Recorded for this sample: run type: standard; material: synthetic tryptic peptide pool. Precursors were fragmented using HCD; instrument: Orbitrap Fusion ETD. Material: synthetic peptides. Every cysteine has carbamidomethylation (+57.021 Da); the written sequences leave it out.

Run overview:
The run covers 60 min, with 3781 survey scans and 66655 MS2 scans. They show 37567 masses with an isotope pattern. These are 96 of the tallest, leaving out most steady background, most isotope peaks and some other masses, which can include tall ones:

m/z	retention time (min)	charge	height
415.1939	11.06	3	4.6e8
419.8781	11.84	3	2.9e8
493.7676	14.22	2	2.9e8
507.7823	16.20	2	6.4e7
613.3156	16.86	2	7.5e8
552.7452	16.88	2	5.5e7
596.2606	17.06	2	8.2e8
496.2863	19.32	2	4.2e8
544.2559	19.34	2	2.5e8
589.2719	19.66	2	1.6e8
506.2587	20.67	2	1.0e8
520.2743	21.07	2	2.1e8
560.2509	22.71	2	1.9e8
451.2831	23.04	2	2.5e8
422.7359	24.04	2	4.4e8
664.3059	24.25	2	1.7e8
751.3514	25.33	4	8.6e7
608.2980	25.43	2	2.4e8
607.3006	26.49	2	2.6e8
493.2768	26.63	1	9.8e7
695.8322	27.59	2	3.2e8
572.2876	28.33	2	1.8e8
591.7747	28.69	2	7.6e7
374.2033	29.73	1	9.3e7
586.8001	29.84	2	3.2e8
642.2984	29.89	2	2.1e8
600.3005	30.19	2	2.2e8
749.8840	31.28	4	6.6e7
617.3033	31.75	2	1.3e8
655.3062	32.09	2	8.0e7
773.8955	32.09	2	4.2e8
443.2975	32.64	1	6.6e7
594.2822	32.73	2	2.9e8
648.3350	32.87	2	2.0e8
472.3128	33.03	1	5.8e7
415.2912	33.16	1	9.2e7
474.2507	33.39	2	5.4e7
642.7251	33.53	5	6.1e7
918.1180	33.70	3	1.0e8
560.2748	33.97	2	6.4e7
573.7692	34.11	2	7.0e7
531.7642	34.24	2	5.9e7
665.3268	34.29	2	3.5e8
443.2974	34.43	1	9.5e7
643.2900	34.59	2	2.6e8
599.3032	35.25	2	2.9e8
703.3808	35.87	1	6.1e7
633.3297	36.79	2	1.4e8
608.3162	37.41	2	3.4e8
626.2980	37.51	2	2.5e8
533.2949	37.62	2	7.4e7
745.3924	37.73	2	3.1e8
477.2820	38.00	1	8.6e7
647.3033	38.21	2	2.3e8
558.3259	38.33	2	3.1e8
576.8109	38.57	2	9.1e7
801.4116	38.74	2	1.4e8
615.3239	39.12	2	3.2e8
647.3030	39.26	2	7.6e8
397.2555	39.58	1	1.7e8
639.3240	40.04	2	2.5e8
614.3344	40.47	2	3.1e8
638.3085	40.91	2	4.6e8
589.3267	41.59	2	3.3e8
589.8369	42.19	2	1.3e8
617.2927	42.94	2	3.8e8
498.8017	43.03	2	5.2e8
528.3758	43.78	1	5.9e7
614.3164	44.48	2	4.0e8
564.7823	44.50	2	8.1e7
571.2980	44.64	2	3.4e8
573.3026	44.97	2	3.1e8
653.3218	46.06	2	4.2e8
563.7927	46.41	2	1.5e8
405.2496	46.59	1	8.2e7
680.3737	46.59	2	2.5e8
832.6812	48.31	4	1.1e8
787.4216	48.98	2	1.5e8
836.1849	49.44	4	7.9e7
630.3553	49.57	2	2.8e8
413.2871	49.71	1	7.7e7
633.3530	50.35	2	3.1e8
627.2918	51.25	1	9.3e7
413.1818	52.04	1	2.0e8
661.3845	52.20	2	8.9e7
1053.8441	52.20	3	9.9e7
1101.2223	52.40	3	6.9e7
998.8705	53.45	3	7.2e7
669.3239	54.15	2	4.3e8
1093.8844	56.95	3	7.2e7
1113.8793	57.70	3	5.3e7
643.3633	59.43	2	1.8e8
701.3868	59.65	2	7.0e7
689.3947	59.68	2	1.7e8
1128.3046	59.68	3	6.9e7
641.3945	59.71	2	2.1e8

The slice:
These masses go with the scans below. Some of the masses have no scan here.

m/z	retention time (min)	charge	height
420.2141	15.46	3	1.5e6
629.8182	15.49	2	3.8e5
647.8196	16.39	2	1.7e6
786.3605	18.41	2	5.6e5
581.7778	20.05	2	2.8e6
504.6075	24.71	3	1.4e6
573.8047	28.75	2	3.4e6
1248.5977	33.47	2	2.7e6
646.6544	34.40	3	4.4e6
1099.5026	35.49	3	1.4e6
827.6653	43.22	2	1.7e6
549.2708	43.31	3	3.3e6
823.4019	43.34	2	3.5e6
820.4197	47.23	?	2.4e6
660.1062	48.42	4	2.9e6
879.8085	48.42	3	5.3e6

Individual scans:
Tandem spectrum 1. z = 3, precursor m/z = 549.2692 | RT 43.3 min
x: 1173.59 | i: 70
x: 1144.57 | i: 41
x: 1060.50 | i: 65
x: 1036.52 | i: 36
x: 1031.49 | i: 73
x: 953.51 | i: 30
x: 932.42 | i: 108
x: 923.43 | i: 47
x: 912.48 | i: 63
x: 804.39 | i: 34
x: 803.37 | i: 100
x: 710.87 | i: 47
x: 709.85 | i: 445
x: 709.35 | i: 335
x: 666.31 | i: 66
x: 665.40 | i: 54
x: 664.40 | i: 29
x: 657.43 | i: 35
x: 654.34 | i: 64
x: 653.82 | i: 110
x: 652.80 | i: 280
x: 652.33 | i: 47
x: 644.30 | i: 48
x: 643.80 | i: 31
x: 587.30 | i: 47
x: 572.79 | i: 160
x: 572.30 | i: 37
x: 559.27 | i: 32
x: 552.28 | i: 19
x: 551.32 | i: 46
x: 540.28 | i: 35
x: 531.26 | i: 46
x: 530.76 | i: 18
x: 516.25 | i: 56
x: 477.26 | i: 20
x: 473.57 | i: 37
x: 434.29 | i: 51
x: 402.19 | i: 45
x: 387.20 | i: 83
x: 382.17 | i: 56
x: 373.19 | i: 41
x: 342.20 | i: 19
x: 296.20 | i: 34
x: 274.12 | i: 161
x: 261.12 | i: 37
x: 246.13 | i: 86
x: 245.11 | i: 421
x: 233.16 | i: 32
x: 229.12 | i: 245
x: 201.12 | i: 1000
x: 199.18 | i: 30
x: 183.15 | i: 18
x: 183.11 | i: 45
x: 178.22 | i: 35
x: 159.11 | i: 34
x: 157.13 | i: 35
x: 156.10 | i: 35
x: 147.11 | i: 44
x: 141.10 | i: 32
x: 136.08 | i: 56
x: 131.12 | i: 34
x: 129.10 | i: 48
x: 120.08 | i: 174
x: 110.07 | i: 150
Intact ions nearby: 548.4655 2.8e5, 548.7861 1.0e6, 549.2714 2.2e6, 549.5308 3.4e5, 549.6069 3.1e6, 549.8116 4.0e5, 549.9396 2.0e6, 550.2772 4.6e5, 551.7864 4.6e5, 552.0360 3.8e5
Interpretation: DILCLVEHNGIHPE (confidence 99%)
Fragment annotation: {"y2": 245.11, "y3": 382.17, "y5": 552.28, "y6": 666.31, "y7": 803.37, "y7^2+": 402.19, "y8": 932.42, "y9": 1031.49, "y9^2+": 516.25, "y10": 1144.57, "y10^2+": 572.79, "y11^2+": 652.80, "y12^2+": 709.35, "b2": 229.12, "b3": 342.20, "y11-H2O^2+": 643.80, "y11-NH3^2+": 644.30, "a2": 201.12, "int. LC-CO": 246.13, "int. LC": 274.12, "int. CLV": 373.19, "int. ILC": 387.20, "immonium H": 110.07, "y12^2+ isotope": 709.85, "y7 isotope": 804.39}

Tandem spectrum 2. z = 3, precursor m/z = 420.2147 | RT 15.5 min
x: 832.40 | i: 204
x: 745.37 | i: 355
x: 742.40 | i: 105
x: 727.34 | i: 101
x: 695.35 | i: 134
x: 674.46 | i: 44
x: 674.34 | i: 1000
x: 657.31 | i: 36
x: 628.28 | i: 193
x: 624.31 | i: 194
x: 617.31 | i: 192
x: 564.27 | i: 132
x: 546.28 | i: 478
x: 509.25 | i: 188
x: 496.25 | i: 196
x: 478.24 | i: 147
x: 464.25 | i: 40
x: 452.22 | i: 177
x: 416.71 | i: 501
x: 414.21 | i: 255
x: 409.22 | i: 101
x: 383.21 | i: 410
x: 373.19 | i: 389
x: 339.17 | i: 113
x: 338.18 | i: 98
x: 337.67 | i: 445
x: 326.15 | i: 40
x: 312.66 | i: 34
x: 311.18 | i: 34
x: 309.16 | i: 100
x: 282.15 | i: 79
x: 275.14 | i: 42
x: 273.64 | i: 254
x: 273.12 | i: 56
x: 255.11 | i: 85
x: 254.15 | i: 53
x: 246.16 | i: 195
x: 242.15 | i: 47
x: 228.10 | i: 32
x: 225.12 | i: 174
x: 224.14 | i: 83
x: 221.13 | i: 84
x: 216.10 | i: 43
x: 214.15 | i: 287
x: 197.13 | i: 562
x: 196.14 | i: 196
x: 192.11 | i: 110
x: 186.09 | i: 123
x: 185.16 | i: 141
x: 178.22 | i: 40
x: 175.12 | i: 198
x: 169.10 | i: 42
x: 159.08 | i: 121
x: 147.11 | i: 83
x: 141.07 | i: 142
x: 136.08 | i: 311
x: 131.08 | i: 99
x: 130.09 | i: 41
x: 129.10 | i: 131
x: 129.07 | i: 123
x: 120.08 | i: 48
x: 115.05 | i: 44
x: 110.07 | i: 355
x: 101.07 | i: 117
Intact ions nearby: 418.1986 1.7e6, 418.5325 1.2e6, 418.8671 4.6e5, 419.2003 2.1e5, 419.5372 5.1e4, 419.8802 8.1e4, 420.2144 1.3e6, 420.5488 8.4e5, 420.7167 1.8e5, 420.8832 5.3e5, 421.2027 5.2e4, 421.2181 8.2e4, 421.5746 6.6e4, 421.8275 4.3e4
Interpretation: QLGGASAGAYHAR (confidence 99%)
Fragment annotation: {"y1": 175.12, "y2": 246.16, "y3": 383.21, "y3^2+": 192.11, "y4": 546.28, "y4^2+": 273.64, "y5": 617.31, "y5^2+": 309.16, "y6": 674.34, "y6^2+": 337.67, "y7": 745.37, "y7^2+": 373.19, "y8": 832.40, "y8^2+": 416.71, "y9^2+": 452.22, "y11^2+": 509.25, "b2": 242.15, "y6-NH3": 657.31, "b2-H2O": 224.14, "b2-NH3": 225.12, "b3-NH3": 282.15, "b4-H2O": 338.18, "b4-NH3": 339.17, "b5-H2O": 409.22, "b6-H2O": 496.25, "b8-H2O": 624.31, "b9-H2O": 695.35, "a1": 101.07, "a2": 214.15, "precursor-H2O^3+": 414.21, "int. GG": 115.05, "int. GA": 129.07, "int. AS-CO": 131.08, "int. AS-H2O": 141.07, "int. AS": 159.08, "int. GGA": 186.09, "int. GAS": 216.10, "int. GGAS": 273.12, "immonium H": 110.07, "immonium Y": 136.08}

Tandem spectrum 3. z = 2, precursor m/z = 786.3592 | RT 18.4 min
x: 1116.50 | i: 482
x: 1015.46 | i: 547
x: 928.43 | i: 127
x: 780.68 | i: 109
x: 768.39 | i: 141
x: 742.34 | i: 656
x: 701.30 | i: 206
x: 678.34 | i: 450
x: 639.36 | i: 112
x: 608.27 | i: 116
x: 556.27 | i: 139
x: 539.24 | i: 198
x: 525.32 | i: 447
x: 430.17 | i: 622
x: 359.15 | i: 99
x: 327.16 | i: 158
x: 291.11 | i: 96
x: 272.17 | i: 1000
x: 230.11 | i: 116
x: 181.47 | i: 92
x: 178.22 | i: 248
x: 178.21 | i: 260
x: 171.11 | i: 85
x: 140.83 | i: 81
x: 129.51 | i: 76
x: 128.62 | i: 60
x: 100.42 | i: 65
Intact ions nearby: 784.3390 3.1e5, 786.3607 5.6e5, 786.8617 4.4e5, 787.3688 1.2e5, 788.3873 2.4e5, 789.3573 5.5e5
Interpretation: EPTQTSCENPGVPR (confidence 99%)
Fragment annotation: {"y2": 272.17, "y5": 525.32, "y6": 639.36, "y7": 768.39, "y8": 928.43, "y9": 1015.46, "y10": 1116.50, "b5-H2O": 539.24, "int. TQ": 230.11, "int. PTQ": 327.16}

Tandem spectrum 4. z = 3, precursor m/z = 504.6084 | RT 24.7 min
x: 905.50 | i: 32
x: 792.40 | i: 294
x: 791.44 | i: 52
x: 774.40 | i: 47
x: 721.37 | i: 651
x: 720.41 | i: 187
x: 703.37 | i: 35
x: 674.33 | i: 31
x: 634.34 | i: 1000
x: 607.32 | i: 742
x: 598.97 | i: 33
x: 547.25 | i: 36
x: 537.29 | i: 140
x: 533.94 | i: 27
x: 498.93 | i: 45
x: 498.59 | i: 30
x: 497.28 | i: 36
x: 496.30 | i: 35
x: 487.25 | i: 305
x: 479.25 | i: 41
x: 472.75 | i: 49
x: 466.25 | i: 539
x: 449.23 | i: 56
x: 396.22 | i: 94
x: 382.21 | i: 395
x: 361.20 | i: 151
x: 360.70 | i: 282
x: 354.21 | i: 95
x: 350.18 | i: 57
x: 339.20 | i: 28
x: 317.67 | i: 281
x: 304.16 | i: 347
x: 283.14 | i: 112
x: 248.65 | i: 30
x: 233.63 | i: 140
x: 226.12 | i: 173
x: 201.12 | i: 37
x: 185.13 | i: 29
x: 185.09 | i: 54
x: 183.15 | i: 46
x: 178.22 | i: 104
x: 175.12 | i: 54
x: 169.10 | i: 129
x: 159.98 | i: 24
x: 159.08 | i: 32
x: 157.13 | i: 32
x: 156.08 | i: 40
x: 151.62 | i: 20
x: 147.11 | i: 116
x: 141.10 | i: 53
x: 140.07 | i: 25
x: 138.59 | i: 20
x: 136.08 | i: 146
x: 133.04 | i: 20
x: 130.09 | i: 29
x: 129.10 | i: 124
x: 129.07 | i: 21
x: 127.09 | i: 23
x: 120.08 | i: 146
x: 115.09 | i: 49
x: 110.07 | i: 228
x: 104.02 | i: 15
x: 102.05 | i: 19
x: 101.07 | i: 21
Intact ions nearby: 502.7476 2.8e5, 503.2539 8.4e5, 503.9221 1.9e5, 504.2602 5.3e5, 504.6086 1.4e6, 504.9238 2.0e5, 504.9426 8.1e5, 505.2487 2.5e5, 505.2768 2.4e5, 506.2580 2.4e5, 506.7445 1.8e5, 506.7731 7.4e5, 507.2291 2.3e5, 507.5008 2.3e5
Interpretation: PQGVPQLASPAPGHR (confidence 99%)
Fragment annotation: {"y1": 175.12, "y4": 466.25, "y4^2+": 233.63, "y5": 537.29, "y6": 634.34, "y6^2+": 317.67, "y7": 721.37, "y8": 792.40, "y9": 905.50, "b2": 226.12, "b3": 283.14, "b4": 382.21, "b5": 479.25, "b6": 607.32, "b7": 720.41, "b8": 791.44, "y4-NH3": 449.23, "b7-NH3": 703.37, "a4": 354.21, "precursor-NH3^3+": 498.93, "int. PA-CO": 141.10, "int. LA-CO": 157.13, "int. AS": 159.08, "int. PA": 169.10, "int. SP": 185.09, "int. LA": 185.13, "int. PQL": 339.20, "int. PQLAS": 497.28, "immonium Q": 101.07, "immonium H": 110.07}

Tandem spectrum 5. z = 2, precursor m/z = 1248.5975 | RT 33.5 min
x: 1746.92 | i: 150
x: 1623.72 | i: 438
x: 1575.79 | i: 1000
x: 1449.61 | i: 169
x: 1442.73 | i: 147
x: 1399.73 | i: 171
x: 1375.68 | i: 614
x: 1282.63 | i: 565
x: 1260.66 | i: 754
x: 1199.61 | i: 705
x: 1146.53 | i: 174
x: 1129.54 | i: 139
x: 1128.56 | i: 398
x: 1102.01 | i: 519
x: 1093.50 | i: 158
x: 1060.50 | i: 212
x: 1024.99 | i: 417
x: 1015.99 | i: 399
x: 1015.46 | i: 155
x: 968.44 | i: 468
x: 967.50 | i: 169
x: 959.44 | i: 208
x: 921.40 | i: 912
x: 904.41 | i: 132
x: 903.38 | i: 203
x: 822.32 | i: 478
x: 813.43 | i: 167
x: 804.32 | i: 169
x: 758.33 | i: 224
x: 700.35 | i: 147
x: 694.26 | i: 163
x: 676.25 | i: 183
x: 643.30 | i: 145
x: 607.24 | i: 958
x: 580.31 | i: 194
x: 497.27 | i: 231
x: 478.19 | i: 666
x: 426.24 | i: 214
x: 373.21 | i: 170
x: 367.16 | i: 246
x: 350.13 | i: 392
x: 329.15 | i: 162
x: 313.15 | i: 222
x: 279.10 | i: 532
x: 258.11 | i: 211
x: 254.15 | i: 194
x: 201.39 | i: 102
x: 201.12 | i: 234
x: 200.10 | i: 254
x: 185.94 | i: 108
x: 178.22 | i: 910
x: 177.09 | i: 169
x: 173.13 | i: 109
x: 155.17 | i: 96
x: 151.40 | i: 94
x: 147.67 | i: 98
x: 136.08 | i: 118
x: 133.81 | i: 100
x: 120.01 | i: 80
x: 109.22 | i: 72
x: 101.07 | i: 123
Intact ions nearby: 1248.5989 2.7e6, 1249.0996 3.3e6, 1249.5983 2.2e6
Interpretation: YDAQESQVSLDGRSSPSQIATVTG (confidence 99%)
Fragment annotation: {"y2": 177.09, "y13": 1260.66, "y14": 1375.68, "y16": 1575.79, "b2": 279.10, "b3": 350.13, "b4": 478.19, "b5": 607.24, "b6": 694.26, "b7": 822.32, "b8": 921.40, "b15": 1623.72, "b17^2+": 904.41, "b18^2+": 968.44, "b19^2+": 1024.99, "b20^2+": 1060.50, "b6-H2O": 676.25, "b7-H2O": 804.32, "b8-H2O": 903.38, "b18-H2O^2+": 959.44, "b19-H2O^2+": 1015.99, "b21-H2O^2+": 1102.01, "int. SL-CO": 173.13, "int. AQ": 200.10, "int. SL": 201.12, "int. QE": 258.11, "int. PSQ": 313.15, "int. AQE": 329.15, "int. ATVT": 373.21, "int. PSQI": 426.24, "int. PSQIA": 497.27, "immonium Q": 101.07, "immonium Y": 136.08}

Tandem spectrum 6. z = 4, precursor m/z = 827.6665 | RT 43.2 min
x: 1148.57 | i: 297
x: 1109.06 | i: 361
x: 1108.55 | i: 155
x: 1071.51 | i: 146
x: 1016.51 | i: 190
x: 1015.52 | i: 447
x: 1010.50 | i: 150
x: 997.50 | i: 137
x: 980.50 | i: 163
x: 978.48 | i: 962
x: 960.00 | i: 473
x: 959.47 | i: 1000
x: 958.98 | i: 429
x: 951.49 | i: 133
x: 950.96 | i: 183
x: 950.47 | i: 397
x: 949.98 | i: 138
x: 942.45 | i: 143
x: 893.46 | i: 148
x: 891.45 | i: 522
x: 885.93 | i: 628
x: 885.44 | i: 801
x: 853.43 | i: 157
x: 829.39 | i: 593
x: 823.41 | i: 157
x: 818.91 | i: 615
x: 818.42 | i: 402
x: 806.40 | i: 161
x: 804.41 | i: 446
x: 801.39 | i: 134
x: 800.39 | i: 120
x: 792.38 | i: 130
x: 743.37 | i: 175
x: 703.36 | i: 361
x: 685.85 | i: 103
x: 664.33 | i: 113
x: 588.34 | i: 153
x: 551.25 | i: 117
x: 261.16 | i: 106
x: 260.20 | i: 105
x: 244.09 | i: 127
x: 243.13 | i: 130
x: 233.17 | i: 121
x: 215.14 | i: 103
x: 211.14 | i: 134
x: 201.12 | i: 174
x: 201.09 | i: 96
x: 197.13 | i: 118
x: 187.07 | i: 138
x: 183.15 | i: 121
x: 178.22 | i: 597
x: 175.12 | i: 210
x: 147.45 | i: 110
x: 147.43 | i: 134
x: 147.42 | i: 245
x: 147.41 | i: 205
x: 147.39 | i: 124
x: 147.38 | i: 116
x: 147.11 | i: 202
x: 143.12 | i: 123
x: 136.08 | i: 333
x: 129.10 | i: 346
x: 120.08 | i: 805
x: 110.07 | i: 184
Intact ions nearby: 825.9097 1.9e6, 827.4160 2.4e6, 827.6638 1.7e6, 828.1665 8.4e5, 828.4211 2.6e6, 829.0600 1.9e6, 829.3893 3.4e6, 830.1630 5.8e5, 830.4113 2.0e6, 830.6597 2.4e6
Interpretation: GNQNHLHLTLQNNN[+0.9840]GLFIEGLSSTDAEQLK selected as M+1 (confidence 45%); or GNQNHLHLTLQNN[+0.9840]NGLFIEGLSSTDAEQLK selected as M+1 (confidence 25%); or GNQNHLHLTLQN[+0.9840]NNGLFIEGLSSTDAEQLK selected as M+1 (confidence 10%)
Fragment annotation (best match): {"y1": 147.11, "y2": 260.20, "y5": 588.34, "y6": 703.36, "y7": 804.41, "y8": 891.45, "y9": 978.48, "y11": 1148.57, "b5": 551.25, "b6": 664.33, "b7": 801.39, "b9": 1015.52, "b12^2+": 685.85, "b14^2+": 800.39, "b16^2+": 885.44, "b17^2+": 958.98, "b20^2+": 1108.55, "b28^3+": 1016.51, "y1-H2O": 129.10, "y18-H2O^2+": 960.00, "b9-H2O": 997.50, "b17-H2O^2+": 949.98, "b17-NH3^2+": 950.47, "b19-NH3^2+": 1071.51, "int. EG": 187.07, "int. LT-H2O": 197.13, "int. AE": 201.09, "int. LS": 201.12, "int. LT": 215.14, "int. LF-CO": 233.17, "int. IE": 243.13, "int. LF": 261.16, "immonium H": 110.07, "immonium F": 120.08, "b16^2+ isotope": 885.93, "b17^2+ isotope": 959.47, "b20^2+ isotope": 1109.06}

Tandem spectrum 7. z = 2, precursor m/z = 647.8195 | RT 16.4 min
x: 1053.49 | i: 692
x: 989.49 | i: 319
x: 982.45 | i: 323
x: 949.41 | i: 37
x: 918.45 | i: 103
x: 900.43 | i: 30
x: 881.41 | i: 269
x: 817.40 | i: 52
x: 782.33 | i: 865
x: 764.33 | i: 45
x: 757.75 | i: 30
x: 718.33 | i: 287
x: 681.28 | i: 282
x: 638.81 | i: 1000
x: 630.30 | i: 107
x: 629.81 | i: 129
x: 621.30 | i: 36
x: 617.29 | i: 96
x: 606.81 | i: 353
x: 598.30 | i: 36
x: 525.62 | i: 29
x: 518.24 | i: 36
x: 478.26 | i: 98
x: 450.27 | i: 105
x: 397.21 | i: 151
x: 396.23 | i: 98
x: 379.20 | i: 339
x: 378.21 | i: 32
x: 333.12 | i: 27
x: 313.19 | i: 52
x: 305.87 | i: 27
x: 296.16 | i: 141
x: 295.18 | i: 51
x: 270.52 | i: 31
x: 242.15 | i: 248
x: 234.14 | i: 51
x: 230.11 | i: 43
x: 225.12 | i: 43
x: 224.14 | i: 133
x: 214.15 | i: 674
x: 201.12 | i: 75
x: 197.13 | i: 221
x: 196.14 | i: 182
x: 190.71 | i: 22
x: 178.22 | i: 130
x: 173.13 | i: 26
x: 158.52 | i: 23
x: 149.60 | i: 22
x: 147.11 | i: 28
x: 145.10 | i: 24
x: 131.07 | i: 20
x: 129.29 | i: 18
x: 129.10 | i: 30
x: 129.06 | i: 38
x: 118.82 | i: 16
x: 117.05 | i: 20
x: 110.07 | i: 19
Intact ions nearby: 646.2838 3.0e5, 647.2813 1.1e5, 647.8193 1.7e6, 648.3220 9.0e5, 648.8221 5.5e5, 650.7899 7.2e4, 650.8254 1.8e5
Interpretation: QIATVTGNM[+15.9949]ESK (confidence 99%)
Fragment annotation: {"y1": 147.11, "y2": 234.14, "y6": 681.28, "y7": 782.33, "y8": 881.41, "y9": 982.45, "y10": 1053.49, "b2": 242.15, "b3": 313.19, "y1-H2O": 129.10, "y6-CH4SO": 617.29, "y7-CH4SO": 718.33, "y7-H2O": 764.33, "y8-CH4SO": 817.40, "y9-CH4SO": 918.45, "y10-CH4SO": 989.49, "y10-H2O^2+": 518.24, "b2-H2O": 224.14, "b2-NH3": 225.12, "b3-H2O": 295.18, "b3-NH3": 296.16, "b4-H2O": 396.23, "b4-NH3": 397.21, "a2": 214.15, "precursor-H2O^2+": 638.81, "int. TV-CO": 173.13, "int. TV": 201.12}

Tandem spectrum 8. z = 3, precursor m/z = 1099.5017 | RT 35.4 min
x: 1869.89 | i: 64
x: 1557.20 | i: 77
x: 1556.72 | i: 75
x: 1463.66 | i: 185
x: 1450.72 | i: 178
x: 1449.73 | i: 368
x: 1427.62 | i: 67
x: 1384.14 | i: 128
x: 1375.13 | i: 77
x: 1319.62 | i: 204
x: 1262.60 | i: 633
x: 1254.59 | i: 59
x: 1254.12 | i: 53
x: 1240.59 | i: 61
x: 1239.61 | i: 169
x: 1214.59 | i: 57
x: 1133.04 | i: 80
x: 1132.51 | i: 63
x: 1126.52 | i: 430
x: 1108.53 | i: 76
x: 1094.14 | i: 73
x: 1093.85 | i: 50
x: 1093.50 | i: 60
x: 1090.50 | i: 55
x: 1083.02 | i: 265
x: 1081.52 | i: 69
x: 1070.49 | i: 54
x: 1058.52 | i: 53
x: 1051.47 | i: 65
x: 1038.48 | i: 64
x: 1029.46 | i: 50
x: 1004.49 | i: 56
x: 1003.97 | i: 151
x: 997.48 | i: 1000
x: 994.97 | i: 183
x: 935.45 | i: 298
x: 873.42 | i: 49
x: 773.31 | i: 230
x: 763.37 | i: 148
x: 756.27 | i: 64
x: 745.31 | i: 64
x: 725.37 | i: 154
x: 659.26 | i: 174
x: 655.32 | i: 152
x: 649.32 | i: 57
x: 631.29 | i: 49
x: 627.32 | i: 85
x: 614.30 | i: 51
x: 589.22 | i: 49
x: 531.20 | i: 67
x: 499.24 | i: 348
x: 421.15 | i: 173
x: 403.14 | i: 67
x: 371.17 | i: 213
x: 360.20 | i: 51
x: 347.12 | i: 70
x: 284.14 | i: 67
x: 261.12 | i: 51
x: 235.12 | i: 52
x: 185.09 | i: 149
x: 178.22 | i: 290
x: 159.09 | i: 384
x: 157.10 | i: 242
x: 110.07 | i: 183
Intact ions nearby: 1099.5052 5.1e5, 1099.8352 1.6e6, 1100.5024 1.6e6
Interpretation: SPWCQNPYVSAHPYCPLIEPHNTSTAGGR (confidence 99%)
Fragment annotation: {"y4": 360.20, "y7": 649.32, "y8": 763.37, "y10": 997.48, "y10^2+": 499.24, "y11": 1126.52, "y12": 1239.61, "y14": 1449.73, "y14^2+": 725.37, "y17": 1869.89, "y17^2+": 935.45, "y18^2+": 1003.97, "y20^2+": 1083.02, "y23^2+": 1262.60, "y24^2+": 1319.62, "y26^2+": 1463.66, "y27^2+": 1556.72, "y28^3+": 1070.49, "b2": 185.09, "b3": 371.17, "b4": 531.20, "b5": 659.26, "b6": 773.31, "b9": 1132.51, "b12": 1427.62, "b17^2+": 1029.46, "b23^2+": 1375.13, "y11-H2O": 1108.53, "y18-H2O^2+": 994.97, "y23-NH3^2+": 1254.12, "b6-NH3": 756.27, "a2": 157.10, "a6": 745.31, "precursor-H2O^3+": 1093.50, "precursor-NH3^3+": 1093.85, "int. HP": 235.12, "int. PY": 261.12, "int. PW": 284.14, "int. WC": 347.12, "int. CQN": 403.14, "int. PYC": 421.15, "int. WCQN": 589.22, "int. PYCPL": 631.29, "int. PYVSAH": 655.32, "immonium H": 110.07, "immonium W": 159.09, "y14 isotope": 1450.72, "y27^2+ isotope": 1557.20}

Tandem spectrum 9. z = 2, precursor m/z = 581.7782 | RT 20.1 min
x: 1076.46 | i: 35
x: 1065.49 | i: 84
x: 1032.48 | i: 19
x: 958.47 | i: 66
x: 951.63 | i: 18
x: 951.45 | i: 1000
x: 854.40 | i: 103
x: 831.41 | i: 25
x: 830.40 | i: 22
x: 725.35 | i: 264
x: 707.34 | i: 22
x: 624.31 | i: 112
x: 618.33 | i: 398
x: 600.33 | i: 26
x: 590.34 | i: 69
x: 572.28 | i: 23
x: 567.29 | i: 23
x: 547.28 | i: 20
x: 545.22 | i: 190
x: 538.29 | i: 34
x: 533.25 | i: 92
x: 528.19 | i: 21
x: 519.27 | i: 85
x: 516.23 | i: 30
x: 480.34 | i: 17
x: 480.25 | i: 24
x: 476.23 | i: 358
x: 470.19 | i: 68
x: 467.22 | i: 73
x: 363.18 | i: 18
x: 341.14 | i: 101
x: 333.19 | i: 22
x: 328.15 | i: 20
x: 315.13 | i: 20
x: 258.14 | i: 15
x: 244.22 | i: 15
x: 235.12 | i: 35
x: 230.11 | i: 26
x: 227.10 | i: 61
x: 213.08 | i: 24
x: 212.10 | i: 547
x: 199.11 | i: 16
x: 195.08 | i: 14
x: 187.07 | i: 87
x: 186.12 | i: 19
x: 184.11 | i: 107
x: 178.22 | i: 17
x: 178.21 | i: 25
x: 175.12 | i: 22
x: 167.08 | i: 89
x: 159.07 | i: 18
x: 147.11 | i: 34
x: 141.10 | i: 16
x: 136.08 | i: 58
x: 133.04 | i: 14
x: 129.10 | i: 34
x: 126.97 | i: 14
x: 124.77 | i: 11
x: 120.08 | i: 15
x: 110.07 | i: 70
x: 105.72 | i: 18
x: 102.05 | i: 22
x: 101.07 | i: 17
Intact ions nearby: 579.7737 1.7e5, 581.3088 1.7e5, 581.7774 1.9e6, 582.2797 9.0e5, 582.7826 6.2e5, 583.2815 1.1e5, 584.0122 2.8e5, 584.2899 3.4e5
Interpretation: PNPETGSFGTR (confidence 99%)
Fragment annotation: {"y1": 175.12, "y3": 333.19, "y4": 480.25, "y5": 567.29, "y6": 624.31, "y7": 725.35, "y7^2+": 363.18, "y8": 854.40, "y9": 951.45, "y9^2+": 476.23, "y10": 1065.49, "y10^2+": 533.25, "b2": 212.10, "y9-H2O^2+": 467.22, "b2-NH3": 195.08, "a2": 184.11, "int. TG": 159.07, "int. PE-CO": 199.11, "int. PE": 227.10, "int. PET": 328.15, "int. NPE": 341.14, "immonium E": 102.05, "immonium F": 120.08}

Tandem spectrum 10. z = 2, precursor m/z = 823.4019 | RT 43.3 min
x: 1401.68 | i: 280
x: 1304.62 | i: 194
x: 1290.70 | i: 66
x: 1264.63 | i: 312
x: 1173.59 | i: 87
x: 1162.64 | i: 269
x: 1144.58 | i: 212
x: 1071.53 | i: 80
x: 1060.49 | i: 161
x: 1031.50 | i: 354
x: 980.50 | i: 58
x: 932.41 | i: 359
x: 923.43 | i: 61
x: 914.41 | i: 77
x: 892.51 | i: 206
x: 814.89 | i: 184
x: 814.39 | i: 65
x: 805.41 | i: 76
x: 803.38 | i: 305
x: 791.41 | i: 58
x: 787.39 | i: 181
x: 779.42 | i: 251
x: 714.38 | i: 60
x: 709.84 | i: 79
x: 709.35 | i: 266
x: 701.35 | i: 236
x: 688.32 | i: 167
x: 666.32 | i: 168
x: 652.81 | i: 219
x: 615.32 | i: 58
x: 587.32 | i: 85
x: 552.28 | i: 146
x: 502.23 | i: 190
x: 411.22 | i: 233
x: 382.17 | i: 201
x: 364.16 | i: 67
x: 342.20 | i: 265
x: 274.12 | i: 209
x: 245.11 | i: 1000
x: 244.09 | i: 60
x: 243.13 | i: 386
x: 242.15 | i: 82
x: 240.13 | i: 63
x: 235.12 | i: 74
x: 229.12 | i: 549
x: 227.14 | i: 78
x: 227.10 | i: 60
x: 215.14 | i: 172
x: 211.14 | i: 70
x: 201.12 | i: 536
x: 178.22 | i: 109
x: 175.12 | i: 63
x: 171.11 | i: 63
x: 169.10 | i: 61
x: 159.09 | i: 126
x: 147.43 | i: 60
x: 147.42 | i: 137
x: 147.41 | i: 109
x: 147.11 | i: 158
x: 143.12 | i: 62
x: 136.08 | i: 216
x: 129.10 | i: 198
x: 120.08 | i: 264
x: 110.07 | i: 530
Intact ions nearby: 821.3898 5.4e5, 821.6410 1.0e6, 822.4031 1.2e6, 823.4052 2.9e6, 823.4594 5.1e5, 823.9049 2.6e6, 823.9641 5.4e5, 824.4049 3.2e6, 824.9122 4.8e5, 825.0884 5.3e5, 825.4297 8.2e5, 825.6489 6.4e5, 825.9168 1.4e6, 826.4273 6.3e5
The same neutral mass as scan 1, at another charge and at about the same time. The peaks in common include that scan's y5, y6, y7, y8, y9, y10, y11^2+ and y12^2+.
Interpretation: DILCLVEHNGIHPE (confidence 99%)
Fragment annotation: {"y2": 245.11, "y3": 382.17, "y5": 552.28, "y6": 666.32, "y7": 803.38, "y8": 932.41, "y9": 1031.50, "y10": 1144.58, "y11": 1304.62, "y11^2+": 652.81, "y12^2+": 709.35, "b2": 229.12, "b3": 342.20, "b4": 502.23, "b5": 615.32, "b6": 714.38, "b8": 980.50, "b11": 1264.63, "b12": 1401.68, "b12^2+": 701.35, "y2-H2O": 227.10, "y3-H2O": 364.16, "y8-H2O": 914.41, "a2": 201.12, "a5": 587.32, "precursor-H2O^2+": 814.39, "precursor-NH3^2+": 814.89, "int. GI-CO": 143.12, "int. GI": 171.11, "int. HP": 235.12, "int. LC": 274.12, "immonium H": 110.07, "y12^2+ isotope": 709.84}

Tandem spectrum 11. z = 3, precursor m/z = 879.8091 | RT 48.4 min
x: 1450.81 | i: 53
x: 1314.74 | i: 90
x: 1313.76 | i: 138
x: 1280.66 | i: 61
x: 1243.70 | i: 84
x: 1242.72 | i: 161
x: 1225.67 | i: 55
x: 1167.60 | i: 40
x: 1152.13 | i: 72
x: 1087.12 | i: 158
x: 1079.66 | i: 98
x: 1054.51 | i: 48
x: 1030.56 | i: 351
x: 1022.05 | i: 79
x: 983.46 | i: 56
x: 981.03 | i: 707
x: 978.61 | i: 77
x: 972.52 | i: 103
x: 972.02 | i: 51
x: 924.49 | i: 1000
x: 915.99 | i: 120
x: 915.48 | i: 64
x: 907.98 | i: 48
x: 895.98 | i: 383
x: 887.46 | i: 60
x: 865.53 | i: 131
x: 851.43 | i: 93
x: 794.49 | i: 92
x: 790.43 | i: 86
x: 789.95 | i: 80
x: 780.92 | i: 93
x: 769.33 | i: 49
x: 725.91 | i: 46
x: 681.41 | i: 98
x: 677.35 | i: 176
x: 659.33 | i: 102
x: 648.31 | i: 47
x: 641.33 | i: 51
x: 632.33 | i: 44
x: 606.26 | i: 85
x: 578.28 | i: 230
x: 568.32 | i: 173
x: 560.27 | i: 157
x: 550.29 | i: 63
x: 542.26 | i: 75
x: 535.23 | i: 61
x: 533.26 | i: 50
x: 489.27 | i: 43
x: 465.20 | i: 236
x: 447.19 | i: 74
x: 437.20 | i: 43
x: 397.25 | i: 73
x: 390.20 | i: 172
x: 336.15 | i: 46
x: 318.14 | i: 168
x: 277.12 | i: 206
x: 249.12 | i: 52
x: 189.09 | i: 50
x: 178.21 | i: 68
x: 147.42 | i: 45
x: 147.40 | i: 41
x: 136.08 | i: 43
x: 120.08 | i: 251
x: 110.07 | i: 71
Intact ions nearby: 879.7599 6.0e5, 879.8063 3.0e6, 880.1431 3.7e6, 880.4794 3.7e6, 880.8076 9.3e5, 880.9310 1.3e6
Interpretation: STFELVLGPDQHAYTLALLGNHLK (confidence 99%)
Fragment annotation: {"y3": 397.25, "y5": 568.32, "y6": 681.41, "y7": 794.49, "y8": 865.53, "y9": 978.61, "y10": 1079.66, "y11": 1242.72, "y12": 1313.76, "y13": 1450.81, "y13^2+": 725.91, "y14^2+": 789.95, "y16^2+": 895.98, "y17^2+": 924.49, "y18^2+": 981.03, "y19^2+": 1030.56, "y20^2+": 1087.12, "b2": 189.09, "b3": 336.15, "b4": 465.20, "b5": 578.28, "b6": 677.35, "b7": 790.43, "y16-NH3^2+": 887.46, "y17-H2O^2+": 915.48, "y17-NH3^2+": 915.99, "y18-H2O^2+": 972.02, "y18-NH3^2+": 972.52, "y19-NH3^2+": 1022.05, "b3-H2O": 318.14, "b4-H2O": 447.19, "b5-H2O": 560.27, "b6-H2O": 659.33, "a4": 437.20, "a5": 550.29, "int. TF": 249.12, "int. FE": 277.12, "int. FEL": 390.20, "int. FELV": 489.27, "immonium H": 110.07, "immonium F": 120.08, "immonium Y": 136.08, "y12 isotope": 1314.74}

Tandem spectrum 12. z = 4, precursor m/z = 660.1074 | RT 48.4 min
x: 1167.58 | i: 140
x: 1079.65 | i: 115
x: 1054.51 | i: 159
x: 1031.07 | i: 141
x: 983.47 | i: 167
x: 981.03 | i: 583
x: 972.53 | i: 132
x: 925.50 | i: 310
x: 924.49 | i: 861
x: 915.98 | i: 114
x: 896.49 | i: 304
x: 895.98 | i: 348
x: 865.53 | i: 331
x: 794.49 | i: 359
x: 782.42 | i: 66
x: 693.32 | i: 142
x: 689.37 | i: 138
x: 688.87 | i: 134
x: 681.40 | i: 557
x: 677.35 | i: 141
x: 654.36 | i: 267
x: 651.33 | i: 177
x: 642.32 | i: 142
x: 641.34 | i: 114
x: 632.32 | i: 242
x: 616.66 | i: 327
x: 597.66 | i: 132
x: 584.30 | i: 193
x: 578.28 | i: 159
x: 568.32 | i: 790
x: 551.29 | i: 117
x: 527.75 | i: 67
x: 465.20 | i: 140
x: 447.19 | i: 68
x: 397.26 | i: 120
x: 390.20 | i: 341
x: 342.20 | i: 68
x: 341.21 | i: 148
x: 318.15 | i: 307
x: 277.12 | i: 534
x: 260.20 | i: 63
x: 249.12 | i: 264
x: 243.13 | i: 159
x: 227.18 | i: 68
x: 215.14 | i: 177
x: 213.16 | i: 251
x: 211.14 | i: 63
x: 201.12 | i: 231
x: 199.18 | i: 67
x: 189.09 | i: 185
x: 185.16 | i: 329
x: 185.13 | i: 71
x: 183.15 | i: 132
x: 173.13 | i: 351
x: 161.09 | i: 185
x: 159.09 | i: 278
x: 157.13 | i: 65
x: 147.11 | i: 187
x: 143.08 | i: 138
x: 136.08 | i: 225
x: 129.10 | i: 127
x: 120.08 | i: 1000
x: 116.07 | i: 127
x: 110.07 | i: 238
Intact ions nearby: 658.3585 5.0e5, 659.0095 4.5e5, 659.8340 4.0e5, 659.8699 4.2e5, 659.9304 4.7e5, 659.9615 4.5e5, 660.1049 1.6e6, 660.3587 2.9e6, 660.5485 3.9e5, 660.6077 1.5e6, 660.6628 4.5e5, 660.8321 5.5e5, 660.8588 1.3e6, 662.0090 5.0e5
The same neutral mass as scan 11, at another charge and at about the same time. The peaks in common include scan 11's y5, y6, y7, y8, y10, y16^2+, y17^2+ and y18^2+.
Interpretation: STFELVLGPDQHAYTLALLGNHLK (confidence 99%)
Fragment annotation: {"y1": 147.11, "y2": 260.20, "y3": 397.26, "y5": 568.32, "y6": 681.40, "y6^2+": 341.21, "y7": 794.49, "y8": 865.53, "y10": 1079.65, "y16^2+": 895.98, "y16^3+": 597.66, "y17^2+": 924.49, "y17^3+": 616.66, "y18^2+": 981.03, "y18^3+": 654.36, "b2": 189.09, "b4": 465.20, "b5": 578.28, "b6": 677.35, "y1-H2O": 129.10, "y5-NH3": 551.29, "y17-NH3^2+": 915.98, "y18-NH3^2+": 972.53, "b3-H2O": 318.15, "b4-H2O": 447.19, "a2": 161.09, "int. LA-CO": 157.13, "int. LA": 185.13, "int. LV-CO": 185.16, "int. LL-CO": 199.18, "int. LV": 213.16, "int. TL": 215.14, "int. LL": 227.18, "int. EL": 243.13, "int. TF": 249.12, "int. FE": 277.12, "int. ELV": 342.20, "int. FEL": 390.20, "immonium H": 110.07, "immonium F": 120.08, "immonium Y": 136.08, "y16^2+ isotope": 896.49}

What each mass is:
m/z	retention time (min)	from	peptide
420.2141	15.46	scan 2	QLGGASAGAYHAR
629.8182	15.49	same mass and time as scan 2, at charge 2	QLGGASAGAYHAR
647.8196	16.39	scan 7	QIATVTGNM[+15.9949]ESK
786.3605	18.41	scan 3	EPTQTSCENPGVPR
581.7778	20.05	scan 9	PNPETGSFGTR
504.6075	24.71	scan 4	PQGVPQLASPAPGHR
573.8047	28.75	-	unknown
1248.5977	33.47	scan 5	YDAQESQVSLDGRSSPSQIATVTG
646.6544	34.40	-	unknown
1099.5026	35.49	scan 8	SPWCQNPYVSAHPYCPLIEPHNTSTAGGR
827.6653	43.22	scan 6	GNQNHLHLTLQNNN[+0.9840]GLFIEGLSSTDAEQLK selected as M+1 (uncertain)
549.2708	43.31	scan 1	DILCLVEHNGIHPE
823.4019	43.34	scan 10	DILCLVEHNGIHPE
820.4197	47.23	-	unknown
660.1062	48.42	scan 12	STFELVLGPDQHAYTLALLGNHLK
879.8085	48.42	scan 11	STFELVLGPDQHAYTLALLGNHLK